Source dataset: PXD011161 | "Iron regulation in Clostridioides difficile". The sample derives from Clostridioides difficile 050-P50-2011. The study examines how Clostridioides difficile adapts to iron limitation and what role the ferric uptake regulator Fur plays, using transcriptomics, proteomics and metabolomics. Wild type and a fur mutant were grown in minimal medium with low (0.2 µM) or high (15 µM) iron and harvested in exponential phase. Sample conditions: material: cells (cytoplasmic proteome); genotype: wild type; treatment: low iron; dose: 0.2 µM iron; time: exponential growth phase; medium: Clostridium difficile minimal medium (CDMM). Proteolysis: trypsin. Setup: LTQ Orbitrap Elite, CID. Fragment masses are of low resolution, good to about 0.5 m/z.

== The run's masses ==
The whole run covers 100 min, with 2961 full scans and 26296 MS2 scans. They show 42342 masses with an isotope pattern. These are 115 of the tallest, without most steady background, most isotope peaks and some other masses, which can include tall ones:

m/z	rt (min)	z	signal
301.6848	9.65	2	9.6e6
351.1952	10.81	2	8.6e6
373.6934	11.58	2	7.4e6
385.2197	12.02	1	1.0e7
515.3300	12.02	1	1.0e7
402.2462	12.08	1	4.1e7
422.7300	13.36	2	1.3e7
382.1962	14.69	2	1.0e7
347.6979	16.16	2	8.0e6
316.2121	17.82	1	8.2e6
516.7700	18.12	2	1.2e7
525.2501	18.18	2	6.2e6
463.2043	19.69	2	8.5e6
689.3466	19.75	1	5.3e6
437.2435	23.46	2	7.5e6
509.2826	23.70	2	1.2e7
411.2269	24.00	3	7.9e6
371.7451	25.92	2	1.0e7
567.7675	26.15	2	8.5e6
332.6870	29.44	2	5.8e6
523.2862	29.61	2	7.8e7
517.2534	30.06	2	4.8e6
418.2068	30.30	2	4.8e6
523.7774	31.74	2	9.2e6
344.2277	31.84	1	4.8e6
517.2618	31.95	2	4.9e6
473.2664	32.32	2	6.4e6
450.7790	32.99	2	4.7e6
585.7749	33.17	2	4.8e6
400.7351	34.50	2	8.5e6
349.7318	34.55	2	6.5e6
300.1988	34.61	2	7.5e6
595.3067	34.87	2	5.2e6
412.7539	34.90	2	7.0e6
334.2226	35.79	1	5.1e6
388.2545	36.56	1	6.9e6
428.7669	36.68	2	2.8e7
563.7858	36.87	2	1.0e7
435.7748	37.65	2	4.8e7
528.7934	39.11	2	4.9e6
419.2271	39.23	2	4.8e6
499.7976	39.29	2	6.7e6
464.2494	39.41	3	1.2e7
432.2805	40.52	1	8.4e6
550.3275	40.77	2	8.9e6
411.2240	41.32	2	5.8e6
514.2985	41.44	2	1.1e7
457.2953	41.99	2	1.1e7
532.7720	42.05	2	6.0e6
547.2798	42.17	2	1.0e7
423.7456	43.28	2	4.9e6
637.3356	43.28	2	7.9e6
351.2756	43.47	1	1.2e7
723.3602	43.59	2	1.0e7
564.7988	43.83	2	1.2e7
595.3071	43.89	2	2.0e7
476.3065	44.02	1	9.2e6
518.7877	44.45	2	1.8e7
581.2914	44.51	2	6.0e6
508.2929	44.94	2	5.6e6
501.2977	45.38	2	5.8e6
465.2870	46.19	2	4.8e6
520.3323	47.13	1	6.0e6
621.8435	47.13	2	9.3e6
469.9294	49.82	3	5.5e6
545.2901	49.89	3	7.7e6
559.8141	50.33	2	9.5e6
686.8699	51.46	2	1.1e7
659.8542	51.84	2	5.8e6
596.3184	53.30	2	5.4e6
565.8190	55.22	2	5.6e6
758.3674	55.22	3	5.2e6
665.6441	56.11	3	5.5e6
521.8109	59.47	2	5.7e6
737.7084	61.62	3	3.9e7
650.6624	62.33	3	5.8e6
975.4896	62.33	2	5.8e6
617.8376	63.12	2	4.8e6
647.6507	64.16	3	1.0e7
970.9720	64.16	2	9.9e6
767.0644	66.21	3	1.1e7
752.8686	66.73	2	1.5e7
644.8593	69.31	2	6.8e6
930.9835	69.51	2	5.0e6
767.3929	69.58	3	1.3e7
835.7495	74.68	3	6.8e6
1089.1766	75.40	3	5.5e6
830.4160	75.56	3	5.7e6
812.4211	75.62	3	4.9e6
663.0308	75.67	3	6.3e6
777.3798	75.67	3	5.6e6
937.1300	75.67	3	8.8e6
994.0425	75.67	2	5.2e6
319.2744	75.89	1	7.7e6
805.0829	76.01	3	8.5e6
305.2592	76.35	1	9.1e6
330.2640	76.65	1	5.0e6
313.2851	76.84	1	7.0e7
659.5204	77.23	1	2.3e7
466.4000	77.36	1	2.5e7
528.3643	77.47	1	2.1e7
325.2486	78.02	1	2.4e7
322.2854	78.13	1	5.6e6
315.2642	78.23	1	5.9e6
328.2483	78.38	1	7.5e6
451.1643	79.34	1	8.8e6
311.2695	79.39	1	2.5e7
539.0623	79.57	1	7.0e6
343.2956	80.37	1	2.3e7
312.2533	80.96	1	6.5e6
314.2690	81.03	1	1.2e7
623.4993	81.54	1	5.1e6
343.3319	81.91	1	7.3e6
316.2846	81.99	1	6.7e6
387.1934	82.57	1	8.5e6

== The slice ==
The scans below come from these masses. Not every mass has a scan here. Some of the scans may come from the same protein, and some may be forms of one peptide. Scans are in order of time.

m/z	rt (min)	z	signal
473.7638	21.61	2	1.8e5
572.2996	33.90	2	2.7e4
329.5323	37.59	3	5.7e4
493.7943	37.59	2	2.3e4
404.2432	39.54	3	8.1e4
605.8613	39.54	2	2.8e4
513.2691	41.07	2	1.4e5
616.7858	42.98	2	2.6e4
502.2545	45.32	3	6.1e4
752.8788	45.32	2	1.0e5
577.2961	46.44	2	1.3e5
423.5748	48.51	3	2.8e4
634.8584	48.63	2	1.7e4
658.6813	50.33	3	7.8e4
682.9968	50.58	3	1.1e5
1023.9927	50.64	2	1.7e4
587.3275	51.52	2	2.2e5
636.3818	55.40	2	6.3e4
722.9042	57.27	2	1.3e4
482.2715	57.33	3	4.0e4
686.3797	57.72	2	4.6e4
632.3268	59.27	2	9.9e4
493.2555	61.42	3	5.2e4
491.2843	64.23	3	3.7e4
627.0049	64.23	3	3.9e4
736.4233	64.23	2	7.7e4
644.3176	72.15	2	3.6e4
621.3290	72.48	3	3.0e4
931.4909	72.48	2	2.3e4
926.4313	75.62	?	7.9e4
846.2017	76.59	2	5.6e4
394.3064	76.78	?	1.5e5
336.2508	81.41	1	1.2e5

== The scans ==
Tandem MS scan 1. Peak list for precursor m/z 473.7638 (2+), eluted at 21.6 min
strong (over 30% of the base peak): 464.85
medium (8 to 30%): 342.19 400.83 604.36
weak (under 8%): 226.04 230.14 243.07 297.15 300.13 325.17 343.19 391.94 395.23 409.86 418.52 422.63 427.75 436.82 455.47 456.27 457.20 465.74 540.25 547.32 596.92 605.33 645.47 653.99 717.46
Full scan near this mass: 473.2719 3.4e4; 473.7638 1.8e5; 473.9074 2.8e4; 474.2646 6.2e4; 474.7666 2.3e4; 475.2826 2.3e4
Annotation: y(6) 604.36, y(7) +I 717.46, y(8)^2 +T 409.86, b(4) 343.19, y(8)-18^2 400.83, b(4)-18 325.17, precursor-18^2 464.85, y(6) 13C 605.33
Possible peptides:
- AGTIGTVAEK | probable

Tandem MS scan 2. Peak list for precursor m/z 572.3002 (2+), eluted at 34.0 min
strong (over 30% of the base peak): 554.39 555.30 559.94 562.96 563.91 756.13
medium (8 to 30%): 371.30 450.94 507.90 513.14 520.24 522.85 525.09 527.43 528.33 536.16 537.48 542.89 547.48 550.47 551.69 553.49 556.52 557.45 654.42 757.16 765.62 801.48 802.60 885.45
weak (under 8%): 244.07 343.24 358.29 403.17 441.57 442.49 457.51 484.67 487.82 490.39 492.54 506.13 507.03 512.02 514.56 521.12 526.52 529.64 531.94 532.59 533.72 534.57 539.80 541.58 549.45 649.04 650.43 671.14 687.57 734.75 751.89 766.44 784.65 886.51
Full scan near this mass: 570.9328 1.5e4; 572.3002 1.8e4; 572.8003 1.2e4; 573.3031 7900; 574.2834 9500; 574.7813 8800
Annotation: y(4) 553.49, y(5) +T 654.42, y(6) +F 801.48, y(7)^2 +V 450.94, b(2) +NE 244.07, b(3) +V 343.24, b(4) +F 490.39, precursor-18^2 562.96, y(6) 13C 802.60
Possible peptides:
- NEVFTHLQR | probable

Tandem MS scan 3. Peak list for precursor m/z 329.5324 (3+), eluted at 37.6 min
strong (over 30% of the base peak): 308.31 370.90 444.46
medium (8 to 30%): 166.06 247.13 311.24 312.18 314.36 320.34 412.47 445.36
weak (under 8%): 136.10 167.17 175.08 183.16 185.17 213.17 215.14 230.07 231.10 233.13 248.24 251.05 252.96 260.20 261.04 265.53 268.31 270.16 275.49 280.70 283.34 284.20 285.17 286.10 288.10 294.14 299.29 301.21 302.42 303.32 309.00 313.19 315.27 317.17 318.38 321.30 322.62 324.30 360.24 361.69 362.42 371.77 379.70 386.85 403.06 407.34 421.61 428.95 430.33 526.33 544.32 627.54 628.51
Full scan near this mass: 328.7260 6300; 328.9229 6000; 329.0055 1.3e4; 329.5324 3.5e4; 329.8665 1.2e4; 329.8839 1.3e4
Annotation: y(1) +R 175.08, y(5) 627.54, y(5)^2 314.36, y(6)^2 +L 370.90, y(7)^2 +M(+15.99) 444.46, b(2) +VM(+15.99) 247.13
Possible peptides:
- VM(+15.99)LPNLKR | probable

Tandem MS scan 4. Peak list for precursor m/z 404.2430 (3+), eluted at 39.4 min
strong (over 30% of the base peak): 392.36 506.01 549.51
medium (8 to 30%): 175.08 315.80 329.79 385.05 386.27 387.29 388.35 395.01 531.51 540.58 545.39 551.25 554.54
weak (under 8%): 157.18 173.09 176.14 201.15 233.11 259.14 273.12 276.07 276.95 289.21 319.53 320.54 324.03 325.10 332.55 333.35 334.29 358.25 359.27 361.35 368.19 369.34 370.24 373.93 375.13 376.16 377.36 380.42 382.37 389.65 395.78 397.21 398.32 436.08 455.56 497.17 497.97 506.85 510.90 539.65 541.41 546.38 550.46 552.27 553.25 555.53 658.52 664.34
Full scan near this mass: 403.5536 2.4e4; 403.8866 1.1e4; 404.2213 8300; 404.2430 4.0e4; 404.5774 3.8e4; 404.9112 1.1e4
Annotation: y(5) 545.39, y(6) +I 658.52, y(6)^2 329.79, y(9)^2 +TNH 506.01, y(10)^2 +S 549.51, y(5) 13C 546.38
Possible peptides:
- LSTNHITLIAK | confident

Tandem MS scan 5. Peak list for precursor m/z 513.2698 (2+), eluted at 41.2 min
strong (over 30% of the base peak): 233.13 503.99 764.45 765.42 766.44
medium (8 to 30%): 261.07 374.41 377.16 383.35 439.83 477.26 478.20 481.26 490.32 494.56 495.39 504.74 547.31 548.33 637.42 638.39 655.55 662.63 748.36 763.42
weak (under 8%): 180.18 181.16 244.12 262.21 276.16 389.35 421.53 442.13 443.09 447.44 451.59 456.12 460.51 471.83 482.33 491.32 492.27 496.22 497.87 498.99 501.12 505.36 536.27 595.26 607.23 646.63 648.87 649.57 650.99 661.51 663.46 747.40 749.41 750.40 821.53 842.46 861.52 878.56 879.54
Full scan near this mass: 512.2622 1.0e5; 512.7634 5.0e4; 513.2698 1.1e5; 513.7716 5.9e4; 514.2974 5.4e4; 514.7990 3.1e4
Annotation: y(2) +EK 276.16, y(3) +T 377.16, y(4) +L 490.32, y(5) +M(+15.99) 637.42, y(6) +Q 765.42, y(6)^2 383.35, y(7) +L 878.56, y(7)^2 439.83, b(2) +FL 261.07, b(3) +Q 389.35, b(4) +M(+15.99) 536.27, y(6)-18 747.40, y(6)-17 748.36, y(6)-18^2 374.41, a(2) 233.13, precursor-18^2 503.99, y(5) 13C 638.39, y(6)-17 13C 749.41, y(6) 13C 766.44
Possible peptides:
- FLQM(+15.99)LTEK | confident

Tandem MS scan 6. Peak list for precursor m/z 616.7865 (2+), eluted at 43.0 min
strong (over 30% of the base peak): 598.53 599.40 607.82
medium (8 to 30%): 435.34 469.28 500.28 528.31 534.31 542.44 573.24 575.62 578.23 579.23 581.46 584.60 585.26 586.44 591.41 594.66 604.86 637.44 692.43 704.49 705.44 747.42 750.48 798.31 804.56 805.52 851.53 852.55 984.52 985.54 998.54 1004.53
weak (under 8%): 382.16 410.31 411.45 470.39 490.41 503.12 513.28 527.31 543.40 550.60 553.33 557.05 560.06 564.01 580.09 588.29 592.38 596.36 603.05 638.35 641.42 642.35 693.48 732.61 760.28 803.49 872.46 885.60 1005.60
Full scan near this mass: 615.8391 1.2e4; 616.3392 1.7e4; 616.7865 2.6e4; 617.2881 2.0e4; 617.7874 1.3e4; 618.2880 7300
Annotation: y(4) 490.41, y(5) +M(+15.99) 637.44, y(6) +I 750.48, y(7) +T 851.53, y(8) +F 998.54, b(3) +M(+15.99)SF 382.16, b(5) +TI 596.36, b(7) +M(+15.99)E 872.46, b(5)-18 578.23, precursor-18^2 607.82, y(7) 13C 852.55
Possible peptides:
- M(+15.99)SFTIM(+15.99)ESVR | confident

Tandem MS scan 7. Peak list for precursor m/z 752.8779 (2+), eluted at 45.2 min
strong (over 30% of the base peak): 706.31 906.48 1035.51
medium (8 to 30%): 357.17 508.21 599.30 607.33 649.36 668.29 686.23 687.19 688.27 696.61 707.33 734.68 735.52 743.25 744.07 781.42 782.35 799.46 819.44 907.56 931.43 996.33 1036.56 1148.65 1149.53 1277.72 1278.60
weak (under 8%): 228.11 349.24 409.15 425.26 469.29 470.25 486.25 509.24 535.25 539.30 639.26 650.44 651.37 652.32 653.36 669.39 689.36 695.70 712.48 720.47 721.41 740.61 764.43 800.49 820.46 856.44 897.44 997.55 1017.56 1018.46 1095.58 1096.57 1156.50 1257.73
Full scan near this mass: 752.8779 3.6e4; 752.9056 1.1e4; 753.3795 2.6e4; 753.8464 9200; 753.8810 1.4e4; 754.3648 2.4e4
Annotation: y(3) +TTK 349.24, y(5) +DA 535.25, y(6) +N 649.36, y(7) +G 706.31, y(8) +L 819.44, y(9) +S 906.48, y(10) +E 1035.51, y(11) +I 1148.65, y(12) +E 1277.72, y(12)^2 639.26, y(13)^2 +N 696.61, b(2) +IN 228.11, b(3) +E 357.17, b(4) +I 470.25, b(5) +E 599.30, b(6) +S 686.23, b(7) +L 799.46, b(8) +G 856.44, b(11) +NDA 1156.50, b(12) +T 1257.73, y(10)-18 1017.56, b(6)-18 668.29, b(7)-18 781.42, precursor-18^2 744.07, y(6) 13C 650.44, y(7) 13C 707.33, b(7) 13C 800.49, y(8) 13C 820.46, y(9) 13C 907.56, y(10) 13C 1036.56, y(11) 13C 1149.53, y(12) 13C 1278.60
Possible peptides:
- INEIESLGNDATTK | confident

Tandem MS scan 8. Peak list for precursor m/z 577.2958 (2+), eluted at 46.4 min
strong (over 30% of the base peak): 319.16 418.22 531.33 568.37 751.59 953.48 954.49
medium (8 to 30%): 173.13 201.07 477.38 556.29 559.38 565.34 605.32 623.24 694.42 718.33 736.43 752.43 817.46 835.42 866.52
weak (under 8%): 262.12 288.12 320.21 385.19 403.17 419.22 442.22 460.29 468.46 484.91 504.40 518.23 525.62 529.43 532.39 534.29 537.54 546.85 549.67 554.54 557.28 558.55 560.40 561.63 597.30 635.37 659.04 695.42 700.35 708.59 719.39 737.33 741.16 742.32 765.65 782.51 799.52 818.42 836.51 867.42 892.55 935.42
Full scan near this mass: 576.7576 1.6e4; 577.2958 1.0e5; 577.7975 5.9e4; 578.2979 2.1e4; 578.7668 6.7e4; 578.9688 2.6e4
Annotation: y(2) +SR 262.12, y(3) +G 319.16, y(4) +V 418.22, y(5) +L 531.33, y(6) +Y 694.42, y(7) +G 751.59, y(8) +D 866.52, y(9) +S 953.48, y(9)^2 477.38, b(2) +SL 201.07, b(3) +S 288.12, b(4) +D 403.17, b(5) +G 460.29, b(6) +Y 623.24, b(7) +L 736.43, b(8) +V 835.42, b(9) +G 892.55, y(9)-18 935.42, b(4)-18 385.19, b(5)-18 442.22, b(6)-18 605.32, b(7)-18 718.33, b(8)-18 817.46, a(2) 173.13, precursor-18^2 568.37, y(4) 13C 419.22, y(5) 13C 532.39, y(6) 13C 695.42, b(7)-18 13C 719.39, b(7) 13C 737.33, y(7) 13C 752.43, b(8)-18 13C 818.42, b(8) 13C 836.51, y(8) 13C 867.42, y(9) 13C 954.49
Possible peptides:
- SLSDGYLVGSR | confident

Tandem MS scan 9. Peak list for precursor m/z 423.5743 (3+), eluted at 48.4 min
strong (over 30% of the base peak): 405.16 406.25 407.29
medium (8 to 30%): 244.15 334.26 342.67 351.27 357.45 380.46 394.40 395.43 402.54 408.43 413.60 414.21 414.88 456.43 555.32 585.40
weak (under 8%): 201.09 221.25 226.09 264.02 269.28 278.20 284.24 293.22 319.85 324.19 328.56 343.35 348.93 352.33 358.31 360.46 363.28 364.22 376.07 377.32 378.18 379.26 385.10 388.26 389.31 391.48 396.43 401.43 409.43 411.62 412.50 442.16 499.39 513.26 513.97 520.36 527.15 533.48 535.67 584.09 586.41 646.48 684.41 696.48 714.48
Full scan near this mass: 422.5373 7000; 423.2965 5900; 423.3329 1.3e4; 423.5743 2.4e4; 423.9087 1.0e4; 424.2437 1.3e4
Annotation: y(4) 456.43, y(5) +E 585.40, y(5)^2 293.22, y(6) +E 714.48, b(4) 442.16, b(5) +I 555.32, b(5)^2 278.20, b(6) +E 684.41, b(6)^2 342.67, b(3)-17 324.19, b(2) or y(2) 244.15, y(7)^2 or a(4) 414.21, y(5) 13C 586.41
Possible peptides:
- DKPTIEEVLPK | confident

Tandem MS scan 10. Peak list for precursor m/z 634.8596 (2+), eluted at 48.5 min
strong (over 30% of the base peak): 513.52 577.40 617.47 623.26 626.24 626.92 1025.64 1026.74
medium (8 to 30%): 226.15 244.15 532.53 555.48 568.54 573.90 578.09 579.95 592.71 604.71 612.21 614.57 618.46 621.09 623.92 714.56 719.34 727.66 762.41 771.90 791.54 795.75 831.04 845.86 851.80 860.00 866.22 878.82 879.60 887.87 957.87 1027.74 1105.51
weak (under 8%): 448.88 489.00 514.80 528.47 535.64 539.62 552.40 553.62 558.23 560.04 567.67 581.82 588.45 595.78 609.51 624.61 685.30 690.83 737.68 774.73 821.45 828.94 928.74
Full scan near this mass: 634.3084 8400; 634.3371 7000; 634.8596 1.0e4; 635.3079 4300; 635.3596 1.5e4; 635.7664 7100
Annotation: y(6) 714.56, y(8) +TI 928.74, y(9) +P 1025.64, y(10)^2 +K 577.40, b(5) 555.48, b(2)-18 or y(2)-18 226.15, b(2) or y(2) 244.15, y(9)^2 or b(9)^2 513.52, y(10)-18^2 or y(5)-17 568.54, precursor-18^2 626.24, y(9) 13C 1026.74
Possible peptides:
- DKPTIEEVLPK | probable

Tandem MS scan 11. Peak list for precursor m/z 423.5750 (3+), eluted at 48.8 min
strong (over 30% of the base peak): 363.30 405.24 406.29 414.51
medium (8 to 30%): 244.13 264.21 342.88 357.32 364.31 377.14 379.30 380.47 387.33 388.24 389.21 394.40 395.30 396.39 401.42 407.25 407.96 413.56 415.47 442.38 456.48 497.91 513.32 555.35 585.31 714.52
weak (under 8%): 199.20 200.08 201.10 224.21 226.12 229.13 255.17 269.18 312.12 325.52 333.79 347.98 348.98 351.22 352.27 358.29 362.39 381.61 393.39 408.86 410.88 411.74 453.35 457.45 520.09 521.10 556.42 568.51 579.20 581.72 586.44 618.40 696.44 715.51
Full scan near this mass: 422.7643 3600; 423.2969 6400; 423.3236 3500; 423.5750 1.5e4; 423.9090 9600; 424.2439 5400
The same precursor as scan 9 and at about the same time. The peaks in common include scan 9's b(4), b(5), b(6)^2, y(4), y(5) and y(6).
Annotation: y(3) +LPK 357.32, y(4) +V 456.48, y(5) +E 585.31, y(6) +E 714.52, y(7)^2 +I 414.51, b(4) 442.38, b(5) +I 555.35, b(6)^2 +E 342.88, y(7)-18^2 405.24, y(2) or b(2) 244.13, y(9)^2 or b(9)^2 513.32, y(3) 13C 358.29, y(4) 13C 457.45, b(5) 13C 556.42, y(5) 13C 586.44, y(6) 13C 715.51
Possible peptides:
- DKPTIEEVLPK | confident

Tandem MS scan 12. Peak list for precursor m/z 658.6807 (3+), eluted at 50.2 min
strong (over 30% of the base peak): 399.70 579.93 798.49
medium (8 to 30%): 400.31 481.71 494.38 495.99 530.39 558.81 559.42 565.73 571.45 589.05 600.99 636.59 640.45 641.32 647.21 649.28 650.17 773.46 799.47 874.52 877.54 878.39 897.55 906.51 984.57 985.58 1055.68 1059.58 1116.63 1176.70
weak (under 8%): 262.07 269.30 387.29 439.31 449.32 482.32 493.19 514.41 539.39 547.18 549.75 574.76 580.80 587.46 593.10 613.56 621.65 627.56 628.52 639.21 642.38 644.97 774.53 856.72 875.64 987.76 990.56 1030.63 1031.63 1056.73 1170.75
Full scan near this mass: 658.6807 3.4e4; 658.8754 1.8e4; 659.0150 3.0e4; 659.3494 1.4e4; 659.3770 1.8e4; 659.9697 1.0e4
Annotation: y(3) +VLR 387.29, y(5) +AE 587.46, y(7) +PN 798.49, y(7)^2 399.70, y(8) +V 897.55, y(8)^2 449.32, y(9) +S 984.57, b(5) 649.28, b(7) +NN 877.54, b(7)^2 439.31, b(8) +I 990.56, b(8)^2 495.99, b(9)^2 +S 539.39, b(10) +V 1176.70, b(10)^2 589.05, b(9)-18 1059.58, b(9)-18^2 530.39, b(10)-18^2 579.93, y(7) 13C 799.47, y(9) 13C 985.58
Possible peptides:
- KYVEENNISVPNAEVLR | probable

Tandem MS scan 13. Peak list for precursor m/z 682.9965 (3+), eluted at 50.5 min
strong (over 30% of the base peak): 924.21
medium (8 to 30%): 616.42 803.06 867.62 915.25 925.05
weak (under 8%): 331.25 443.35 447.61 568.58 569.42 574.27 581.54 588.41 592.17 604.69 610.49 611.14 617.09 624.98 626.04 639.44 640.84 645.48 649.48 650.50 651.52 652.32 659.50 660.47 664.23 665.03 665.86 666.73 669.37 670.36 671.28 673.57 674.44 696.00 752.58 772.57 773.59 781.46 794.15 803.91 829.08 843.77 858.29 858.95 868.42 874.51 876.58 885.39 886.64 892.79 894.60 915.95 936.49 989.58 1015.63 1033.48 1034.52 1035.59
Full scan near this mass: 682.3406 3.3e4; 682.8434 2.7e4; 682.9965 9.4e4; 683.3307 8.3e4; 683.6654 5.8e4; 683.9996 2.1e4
Annotation: y(6) 781.46, y(10)^2 588.41, y(11)^2 +N 645.48, y(12)^2 +T 696.00, y(13)^2 +L 752.58, y(14)^2 +T 803.06, y(15)^2 +E 867.62, y(16)^2 +I 924.21, y(16)^3 616.42, y(16)-18^2 or y(16)-17^2 915.25
Possible peptides:
- TVIETLTNHGSLENM(+15.99)SER | confident

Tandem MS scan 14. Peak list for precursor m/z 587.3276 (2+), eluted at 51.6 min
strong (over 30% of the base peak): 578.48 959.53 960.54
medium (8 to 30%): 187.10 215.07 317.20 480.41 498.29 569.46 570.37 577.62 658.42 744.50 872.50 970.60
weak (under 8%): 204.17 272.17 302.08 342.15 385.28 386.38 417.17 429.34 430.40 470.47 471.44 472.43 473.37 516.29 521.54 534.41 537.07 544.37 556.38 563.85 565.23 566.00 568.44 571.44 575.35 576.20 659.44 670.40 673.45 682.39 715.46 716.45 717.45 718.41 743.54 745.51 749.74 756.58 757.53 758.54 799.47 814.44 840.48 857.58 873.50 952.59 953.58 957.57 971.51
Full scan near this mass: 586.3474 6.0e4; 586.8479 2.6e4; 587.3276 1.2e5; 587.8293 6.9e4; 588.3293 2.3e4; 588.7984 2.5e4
Annotation: y(2) +GK 204.17, y(3) +L 317.20, y(4) +I 430.40, y(5) +N 544.37, y(6) +N 658.42, y(7) +V 757.53, y(8) +D 872.50, y(9) +S 959.53, y(9)^2 480.41, b(2) +TL 215.07, b(4) +SD 417.17, b(5) +V 516.29, b(7) +NN 744.50, b(8) +I 857.58, b(9) +L 970.60, b(5)-18 498.29, b(8)-17 840.48, b(9)-18 952.59, a(2) or y(2)-17 187.10, precursor-18^2 578.48, y(6) 13C 659.44, y(7) 13C 758.54, y(8) 13C 873.50, y(9) 13C 960.54, b(9) 13C 971.51
Possible peptides:
- TLSDVNNILGK | confident

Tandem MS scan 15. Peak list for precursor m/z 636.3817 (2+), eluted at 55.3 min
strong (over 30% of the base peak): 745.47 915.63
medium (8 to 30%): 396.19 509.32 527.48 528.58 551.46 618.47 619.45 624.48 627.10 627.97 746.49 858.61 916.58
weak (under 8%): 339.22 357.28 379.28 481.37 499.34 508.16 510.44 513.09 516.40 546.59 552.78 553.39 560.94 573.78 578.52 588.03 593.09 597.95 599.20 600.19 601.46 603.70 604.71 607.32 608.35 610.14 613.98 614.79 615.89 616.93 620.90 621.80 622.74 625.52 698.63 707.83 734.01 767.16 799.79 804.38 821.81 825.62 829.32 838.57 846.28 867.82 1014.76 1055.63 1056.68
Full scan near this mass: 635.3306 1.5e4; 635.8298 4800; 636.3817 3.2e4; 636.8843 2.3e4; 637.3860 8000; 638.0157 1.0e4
Annotation: y(7) 745.47, y(8) +I 858.61, y(9) +G 915.63, y(10) +V 1014.76, y(11)^2 +S 551.46, b(4) 357.28, b(6) +GI 527.48, b(7) +P 624.48, b(9) +IT 838.57, b(4)-18 339.22, b(5)-18 396.19, b(6)-18 509.32, b(6)-18 13C 510.44, b(7) 13C 625.52, y(7) 13C 746.49, y(9) 13C 916.58
Possible peptides:
- GISVGIPITSTVK | confident

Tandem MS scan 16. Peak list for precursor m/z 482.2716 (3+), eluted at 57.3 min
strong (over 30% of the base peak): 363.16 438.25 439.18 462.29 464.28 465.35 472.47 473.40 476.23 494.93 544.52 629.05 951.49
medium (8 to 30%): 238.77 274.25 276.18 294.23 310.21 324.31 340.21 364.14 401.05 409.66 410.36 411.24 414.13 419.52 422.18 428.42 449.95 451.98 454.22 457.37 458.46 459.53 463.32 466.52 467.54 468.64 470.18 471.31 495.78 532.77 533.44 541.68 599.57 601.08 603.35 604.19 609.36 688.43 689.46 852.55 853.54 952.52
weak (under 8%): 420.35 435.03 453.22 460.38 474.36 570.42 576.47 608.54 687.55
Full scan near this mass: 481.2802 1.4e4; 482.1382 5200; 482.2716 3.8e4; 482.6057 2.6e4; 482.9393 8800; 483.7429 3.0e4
Annotation: y(2) +TR 276.18, y(3) +S 363.16, y(4) +I 476.23, y(4)^2 238.77, y(7)^2 +KDV 409.66, y(9)^2 +GL 494.93, y(10)^2 +V 544.52, y(11)^2 +I 601.08, b(10)^2 541.68, b(3)-18 340.21, b(11)-18^2 576.47, b(4) or y(8)-18^2 457.37, y(3) 13C 364.14
Possible peptides:
- EDIVGLKDVISTR | confident

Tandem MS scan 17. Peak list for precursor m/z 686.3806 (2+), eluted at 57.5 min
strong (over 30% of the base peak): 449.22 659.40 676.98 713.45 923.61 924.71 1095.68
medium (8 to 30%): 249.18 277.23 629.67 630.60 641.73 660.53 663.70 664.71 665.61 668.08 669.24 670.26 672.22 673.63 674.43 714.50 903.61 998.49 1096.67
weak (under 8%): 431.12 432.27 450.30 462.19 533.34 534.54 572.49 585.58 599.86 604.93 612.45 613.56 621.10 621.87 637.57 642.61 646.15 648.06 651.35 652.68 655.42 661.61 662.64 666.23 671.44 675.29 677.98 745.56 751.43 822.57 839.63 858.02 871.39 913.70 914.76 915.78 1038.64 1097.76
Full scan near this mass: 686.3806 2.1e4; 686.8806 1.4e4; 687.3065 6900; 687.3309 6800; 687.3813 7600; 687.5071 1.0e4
Annotation: y(6) 713.45, y(8) +PI 923.61, y(9) +D 1038.64, y(10) +G 1095.68, b(2) +IY 277.23, b(4) +GD 449.22, b(6) +PI 659.40, b(9) +PEI 998.49, a(2) 249.18, precursor-18^2 676.98, b(4) 13C 450.30, b(6) 13C 660.53, y(6) 13C 714.50, y(8) 13C 924.71, y(10) 13C 1096.67
Possible peptides:
- IYGDPIPEIVQK | confident

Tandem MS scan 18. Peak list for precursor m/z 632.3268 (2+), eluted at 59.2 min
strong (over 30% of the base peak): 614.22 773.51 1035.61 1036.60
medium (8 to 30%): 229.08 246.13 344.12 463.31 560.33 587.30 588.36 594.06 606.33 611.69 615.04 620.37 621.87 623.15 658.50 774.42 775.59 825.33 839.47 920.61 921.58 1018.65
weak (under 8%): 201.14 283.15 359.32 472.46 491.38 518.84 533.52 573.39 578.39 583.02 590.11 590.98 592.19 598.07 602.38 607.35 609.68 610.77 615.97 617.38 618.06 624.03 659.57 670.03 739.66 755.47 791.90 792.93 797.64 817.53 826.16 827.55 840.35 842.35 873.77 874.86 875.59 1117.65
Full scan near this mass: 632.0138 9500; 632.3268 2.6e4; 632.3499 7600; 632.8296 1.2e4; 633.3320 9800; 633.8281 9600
Annotation: y(2) +VK 246.13, y(3) +I 359.32, y(4) +L 472.46, y(5) +D 587.30, y(6) +A 658.50, y(7) +D 773.51, y(8) +F 920.61, y(9) +D 1035.61, y(10)^2 +E 583.02, b(2) +VE 229.08, b(3) +D 344.12, b(4) +F 491.38, b(5) +D 606.33, b(10) 1117.65, y(7)-18 755.47, b(5)-18 588.36, a(2) 201.14, a(4) 463.31, a(5) 578.39, b(9) or y(9)-17 1018.65, precursor-18^2 623.15, y(6) 13C 659.57, y(8) 13C 921.58, y(9) 13C 1036.60
Possible peptides:
- VEDFDADLIVK | confident

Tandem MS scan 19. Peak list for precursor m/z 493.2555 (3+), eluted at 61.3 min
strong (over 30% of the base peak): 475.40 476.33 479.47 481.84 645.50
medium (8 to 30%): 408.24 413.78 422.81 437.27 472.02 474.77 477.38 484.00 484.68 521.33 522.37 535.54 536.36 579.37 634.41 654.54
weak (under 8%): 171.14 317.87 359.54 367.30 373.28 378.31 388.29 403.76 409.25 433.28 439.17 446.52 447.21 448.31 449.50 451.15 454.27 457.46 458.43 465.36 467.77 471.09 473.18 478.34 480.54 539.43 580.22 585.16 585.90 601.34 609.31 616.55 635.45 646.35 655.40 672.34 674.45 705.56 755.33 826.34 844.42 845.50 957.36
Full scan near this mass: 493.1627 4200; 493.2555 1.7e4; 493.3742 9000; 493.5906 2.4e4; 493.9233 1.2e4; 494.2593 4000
Annotation: y(3) +FNK 408.24, y(4) +I 521.33, y(5) +L 634.41, y(6) +A 705.56, y(7)^2 +T 403.76, y(10)^2 +AEA 539.43, y(12)^2 +DD 654.54, b(2) +AV 171.14, b(6) 601.34, b(7) +A 672.34, b(9) +TA 844.42, b(9)^2 422.81, b(10)^2 +L 479.47, b(12)^2 +IF 609.31, y(12)-18^2 645.50, b(5)-18 454.27, b(8)-18 755.33, b(9)-18 826.34, b(9)-18^2 413.78, y(3) 13C 409.25, y(4) 13C 522.37, y(5) 13C 635.45, b(9) 13C 845.50
Possible peptides:
- AVDDAEATALIFNK | confident

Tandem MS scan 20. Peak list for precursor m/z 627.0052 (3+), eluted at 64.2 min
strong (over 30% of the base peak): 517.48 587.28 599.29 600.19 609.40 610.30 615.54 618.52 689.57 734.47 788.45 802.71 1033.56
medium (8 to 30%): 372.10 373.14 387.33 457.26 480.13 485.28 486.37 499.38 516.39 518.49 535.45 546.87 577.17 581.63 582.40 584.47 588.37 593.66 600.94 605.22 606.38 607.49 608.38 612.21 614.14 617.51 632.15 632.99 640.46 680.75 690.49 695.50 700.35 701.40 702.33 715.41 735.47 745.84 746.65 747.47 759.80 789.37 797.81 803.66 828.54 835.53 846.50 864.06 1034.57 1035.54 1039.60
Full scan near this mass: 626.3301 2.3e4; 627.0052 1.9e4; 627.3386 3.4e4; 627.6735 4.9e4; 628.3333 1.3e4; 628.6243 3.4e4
Annotation: y(3) +LVR 387.33, y(4) +E 516.39, y(5) +A 587.28, y(6) +F 734.47, y(7) +T 835.53, y(9) +PT 1033.56, y(9)^2 517.48, y(10)^2 +K 581.63, y(11)^2 +T 632.15, y(12)^2 +D 689.57, y(13)^2 +L 745.84, y(14)^2 +L 802.71, b(7) 846.50, b(4)-17 485.28, b(5)-18 599.29, b(6)-18 700.35, b(7)-18 828.54, y(5) 13C 588.37, y(6) 13C 735.47, y(9) 13C 1034.57
Possible peptides:
- QM(+15.99)LLDTKPTTFAELVR | confident

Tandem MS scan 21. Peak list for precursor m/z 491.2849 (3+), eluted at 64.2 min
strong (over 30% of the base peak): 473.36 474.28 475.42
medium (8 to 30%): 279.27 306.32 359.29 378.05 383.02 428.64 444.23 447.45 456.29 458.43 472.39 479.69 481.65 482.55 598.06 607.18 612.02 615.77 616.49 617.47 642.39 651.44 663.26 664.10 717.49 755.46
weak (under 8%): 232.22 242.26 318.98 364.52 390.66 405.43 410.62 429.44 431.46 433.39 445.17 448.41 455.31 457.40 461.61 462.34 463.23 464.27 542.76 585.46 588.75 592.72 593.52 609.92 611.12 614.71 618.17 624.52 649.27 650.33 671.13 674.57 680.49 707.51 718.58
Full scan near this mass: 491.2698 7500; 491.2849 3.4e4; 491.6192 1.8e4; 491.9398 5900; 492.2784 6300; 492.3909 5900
Annotation: y(5) 616.49, y(6) +T 717.49, y(6)^2 359.29, y(8)^2 +GI 444.23, y(11)^2 +ELT 615.77, b(5) 585.46, b(6) +G 642.39, b(7) +I 755.46, b(11)-18^2 598.06, a(4) 456.29, b(11)^2 or y(11)-18^2 607.18, y(6) 13C 718.58
Possible peptides:
- IQELTGITNELIK | probable

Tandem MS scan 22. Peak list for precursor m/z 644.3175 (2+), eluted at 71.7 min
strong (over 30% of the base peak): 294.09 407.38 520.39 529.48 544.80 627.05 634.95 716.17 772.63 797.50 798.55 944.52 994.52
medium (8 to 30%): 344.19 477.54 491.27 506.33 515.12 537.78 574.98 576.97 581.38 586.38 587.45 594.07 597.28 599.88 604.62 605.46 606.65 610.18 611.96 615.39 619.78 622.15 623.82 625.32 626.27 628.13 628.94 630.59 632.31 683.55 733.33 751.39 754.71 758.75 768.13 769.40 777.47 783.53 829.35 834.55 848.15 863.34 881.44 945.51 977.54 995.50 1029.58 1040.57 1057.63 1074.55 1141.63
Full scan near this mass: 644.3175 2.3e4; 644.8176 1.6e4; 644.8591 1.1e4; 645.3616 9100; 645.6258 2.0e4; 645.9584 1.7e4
Annotation: y(2) +FK 294.09, y(3) +I 407.38, y(4) +L 520.39, y(5) +Y 683.55, y(6) +N 797.50, y(7) +M(+15.99) 944.52, y(8) +I 1057.63, y(8)^2 529.48, b(3) +DDI 344.19, b(4) +M(+15.99) 491.27, b(7) +NYL 881.44, b(8) +I 994.52, b(9) +F 1141.63, y(8)-17 1040.57, b(6)-17 751.39, b(7)-18 863.34, b(8)-17 977.54, precursor-18^2 634.95, y(7) 13C 945.51, b(8) 13C 995.50
Possible peptides:
- DDIM(+15.99)NYLIFK | confident

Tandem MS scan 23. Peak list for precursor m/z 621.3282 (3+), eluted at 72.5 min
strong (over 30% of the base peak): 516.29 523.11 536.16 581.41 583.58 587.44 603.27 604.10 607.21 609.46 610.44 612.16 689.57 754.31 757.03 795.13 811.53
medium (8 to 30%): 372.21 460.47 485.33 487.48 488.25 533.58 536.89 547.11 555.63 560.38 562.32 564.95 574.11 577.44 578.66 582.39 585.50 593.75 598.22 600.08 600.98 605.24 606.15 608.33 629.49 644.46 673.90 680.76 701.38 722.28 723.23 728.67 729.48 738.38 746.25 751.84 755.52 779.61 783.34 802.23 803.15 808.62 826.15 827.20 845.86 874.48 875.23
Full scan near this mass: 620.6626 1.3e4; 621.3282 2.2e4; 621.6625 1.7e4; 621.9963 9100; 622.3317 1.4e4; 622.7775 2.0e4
Compared with scan 20, the neutral mass is about 17.03 Da lighter. The peaks in common include that scan's y(4), y(5), y(10)^2, y(12)^2 and y(13)^2.
Annotation: y(4) 516.29, y(5) +A 587.44, y(10)^2 581.41, y(12)^2 +DT 689.57, y(13)^2 +L 746.25, b(3) +(-17.03)-QM(+15.99)L 372.21, b(4) +L 485.33, b(6) +DT 701.38, b(10)^2 564.95, b(12)^2 +FA 673.90, b(13)^2 +E 738.38, b(14)^2 +L 795.13
Possible peptides:
- (-17.03)-QM(+15.99)LLDTKPTTFAELVR | confident

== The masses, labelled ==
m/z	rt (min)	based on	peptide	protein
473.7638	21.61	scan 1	AGTIGTVAEK	polC
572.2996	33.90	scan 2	NEVFTHLQR	ABC transporter multidrug-family ATP-binding/permease (A0AAX3GWF5)
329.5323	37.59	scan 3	VM(+15.99)LPNLKR	polC
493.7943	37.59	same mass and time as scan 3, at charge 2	VM(+15.99)LPNLKR	polC
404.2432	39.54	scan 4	LSTNHITLIAK	polC
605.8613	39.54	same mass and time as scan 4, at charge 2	LSTNHITLIAK	polC
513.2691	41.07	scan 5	FLQM(+15.99)LTEK	polC
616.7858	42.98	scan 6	M(+15.99)SFTIM(+15.99)ESVR	polC
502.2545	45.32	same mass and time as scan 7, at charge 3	INEIESLGNDATTK	polC
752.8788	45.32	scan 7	INEIESLGNDATTK	polC
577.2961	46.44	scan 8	SLSDGYLVGSR	polC
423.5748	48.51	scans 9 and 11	DKPTIEEVLPK	polC
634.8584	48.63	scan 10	DKPTIEEVLPK	polC
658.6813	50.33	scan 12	KYVEENNISVPNAEVLR	polC
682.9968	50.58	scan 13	TVIETLTNHGSLENM(+15.99)SER	polC
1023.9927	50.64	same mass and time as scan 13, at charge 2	TVIETLTNHGSLENM(+15.99)SER	polC
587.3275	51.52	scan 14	TLSDVNNILGK	polC
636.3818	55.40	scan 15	GISVGIPITSTVK	uraA
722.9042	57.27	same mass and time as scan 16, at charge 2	EDIVGLKDVISTR	polC
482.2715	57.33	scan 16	EDIVGLKDVISTR	polC
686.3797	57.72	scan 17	IYGDPIPEIVQK	polC
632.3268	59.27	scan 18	VEDFDADLIVK	polC
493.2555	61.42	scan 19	AVDDAEATALIFNK	polC
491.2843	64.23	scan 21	IQELTGITNELIK	polC
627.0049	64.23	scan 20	QM(+15.99)LLDTKPTTFAELVR	polC
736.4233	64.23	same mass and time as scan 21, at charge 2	IQELTGITNELIK	polC
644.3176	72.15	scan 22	DDIM(+15.99)NYLIFK	polC
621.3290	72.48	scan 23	(-17.03)-QM(+15.99)LLDTKPTTFAELVR	polC
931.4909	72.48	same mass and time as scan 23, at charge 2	(-17.03)-QM(+15.99)LLDTKPTTFAELVR	polC
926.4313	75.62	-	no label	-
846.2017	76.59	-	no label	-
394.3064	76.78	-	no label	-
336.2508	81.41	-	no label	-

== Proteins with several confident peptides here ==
- Scans 1, 3, 4, 5, 6, 7, 8, 9, 10, 11, 12, 13, 14, 16, 17, 18, 19, 20, 21, 22 and 23: 18 peptides of DNA polymerase III PolC-type (polC, A0A9P3WRU0). These scans cover residues 466-489, 535-542, 562-583, 587-597, 603-613, 829-840, 868-878, 989-998, 1006-1022, 1152-1167, 1188-1210, 1216-1225, 1293-1303, 1312-1325 and 1409-1426 of its 1432 residues.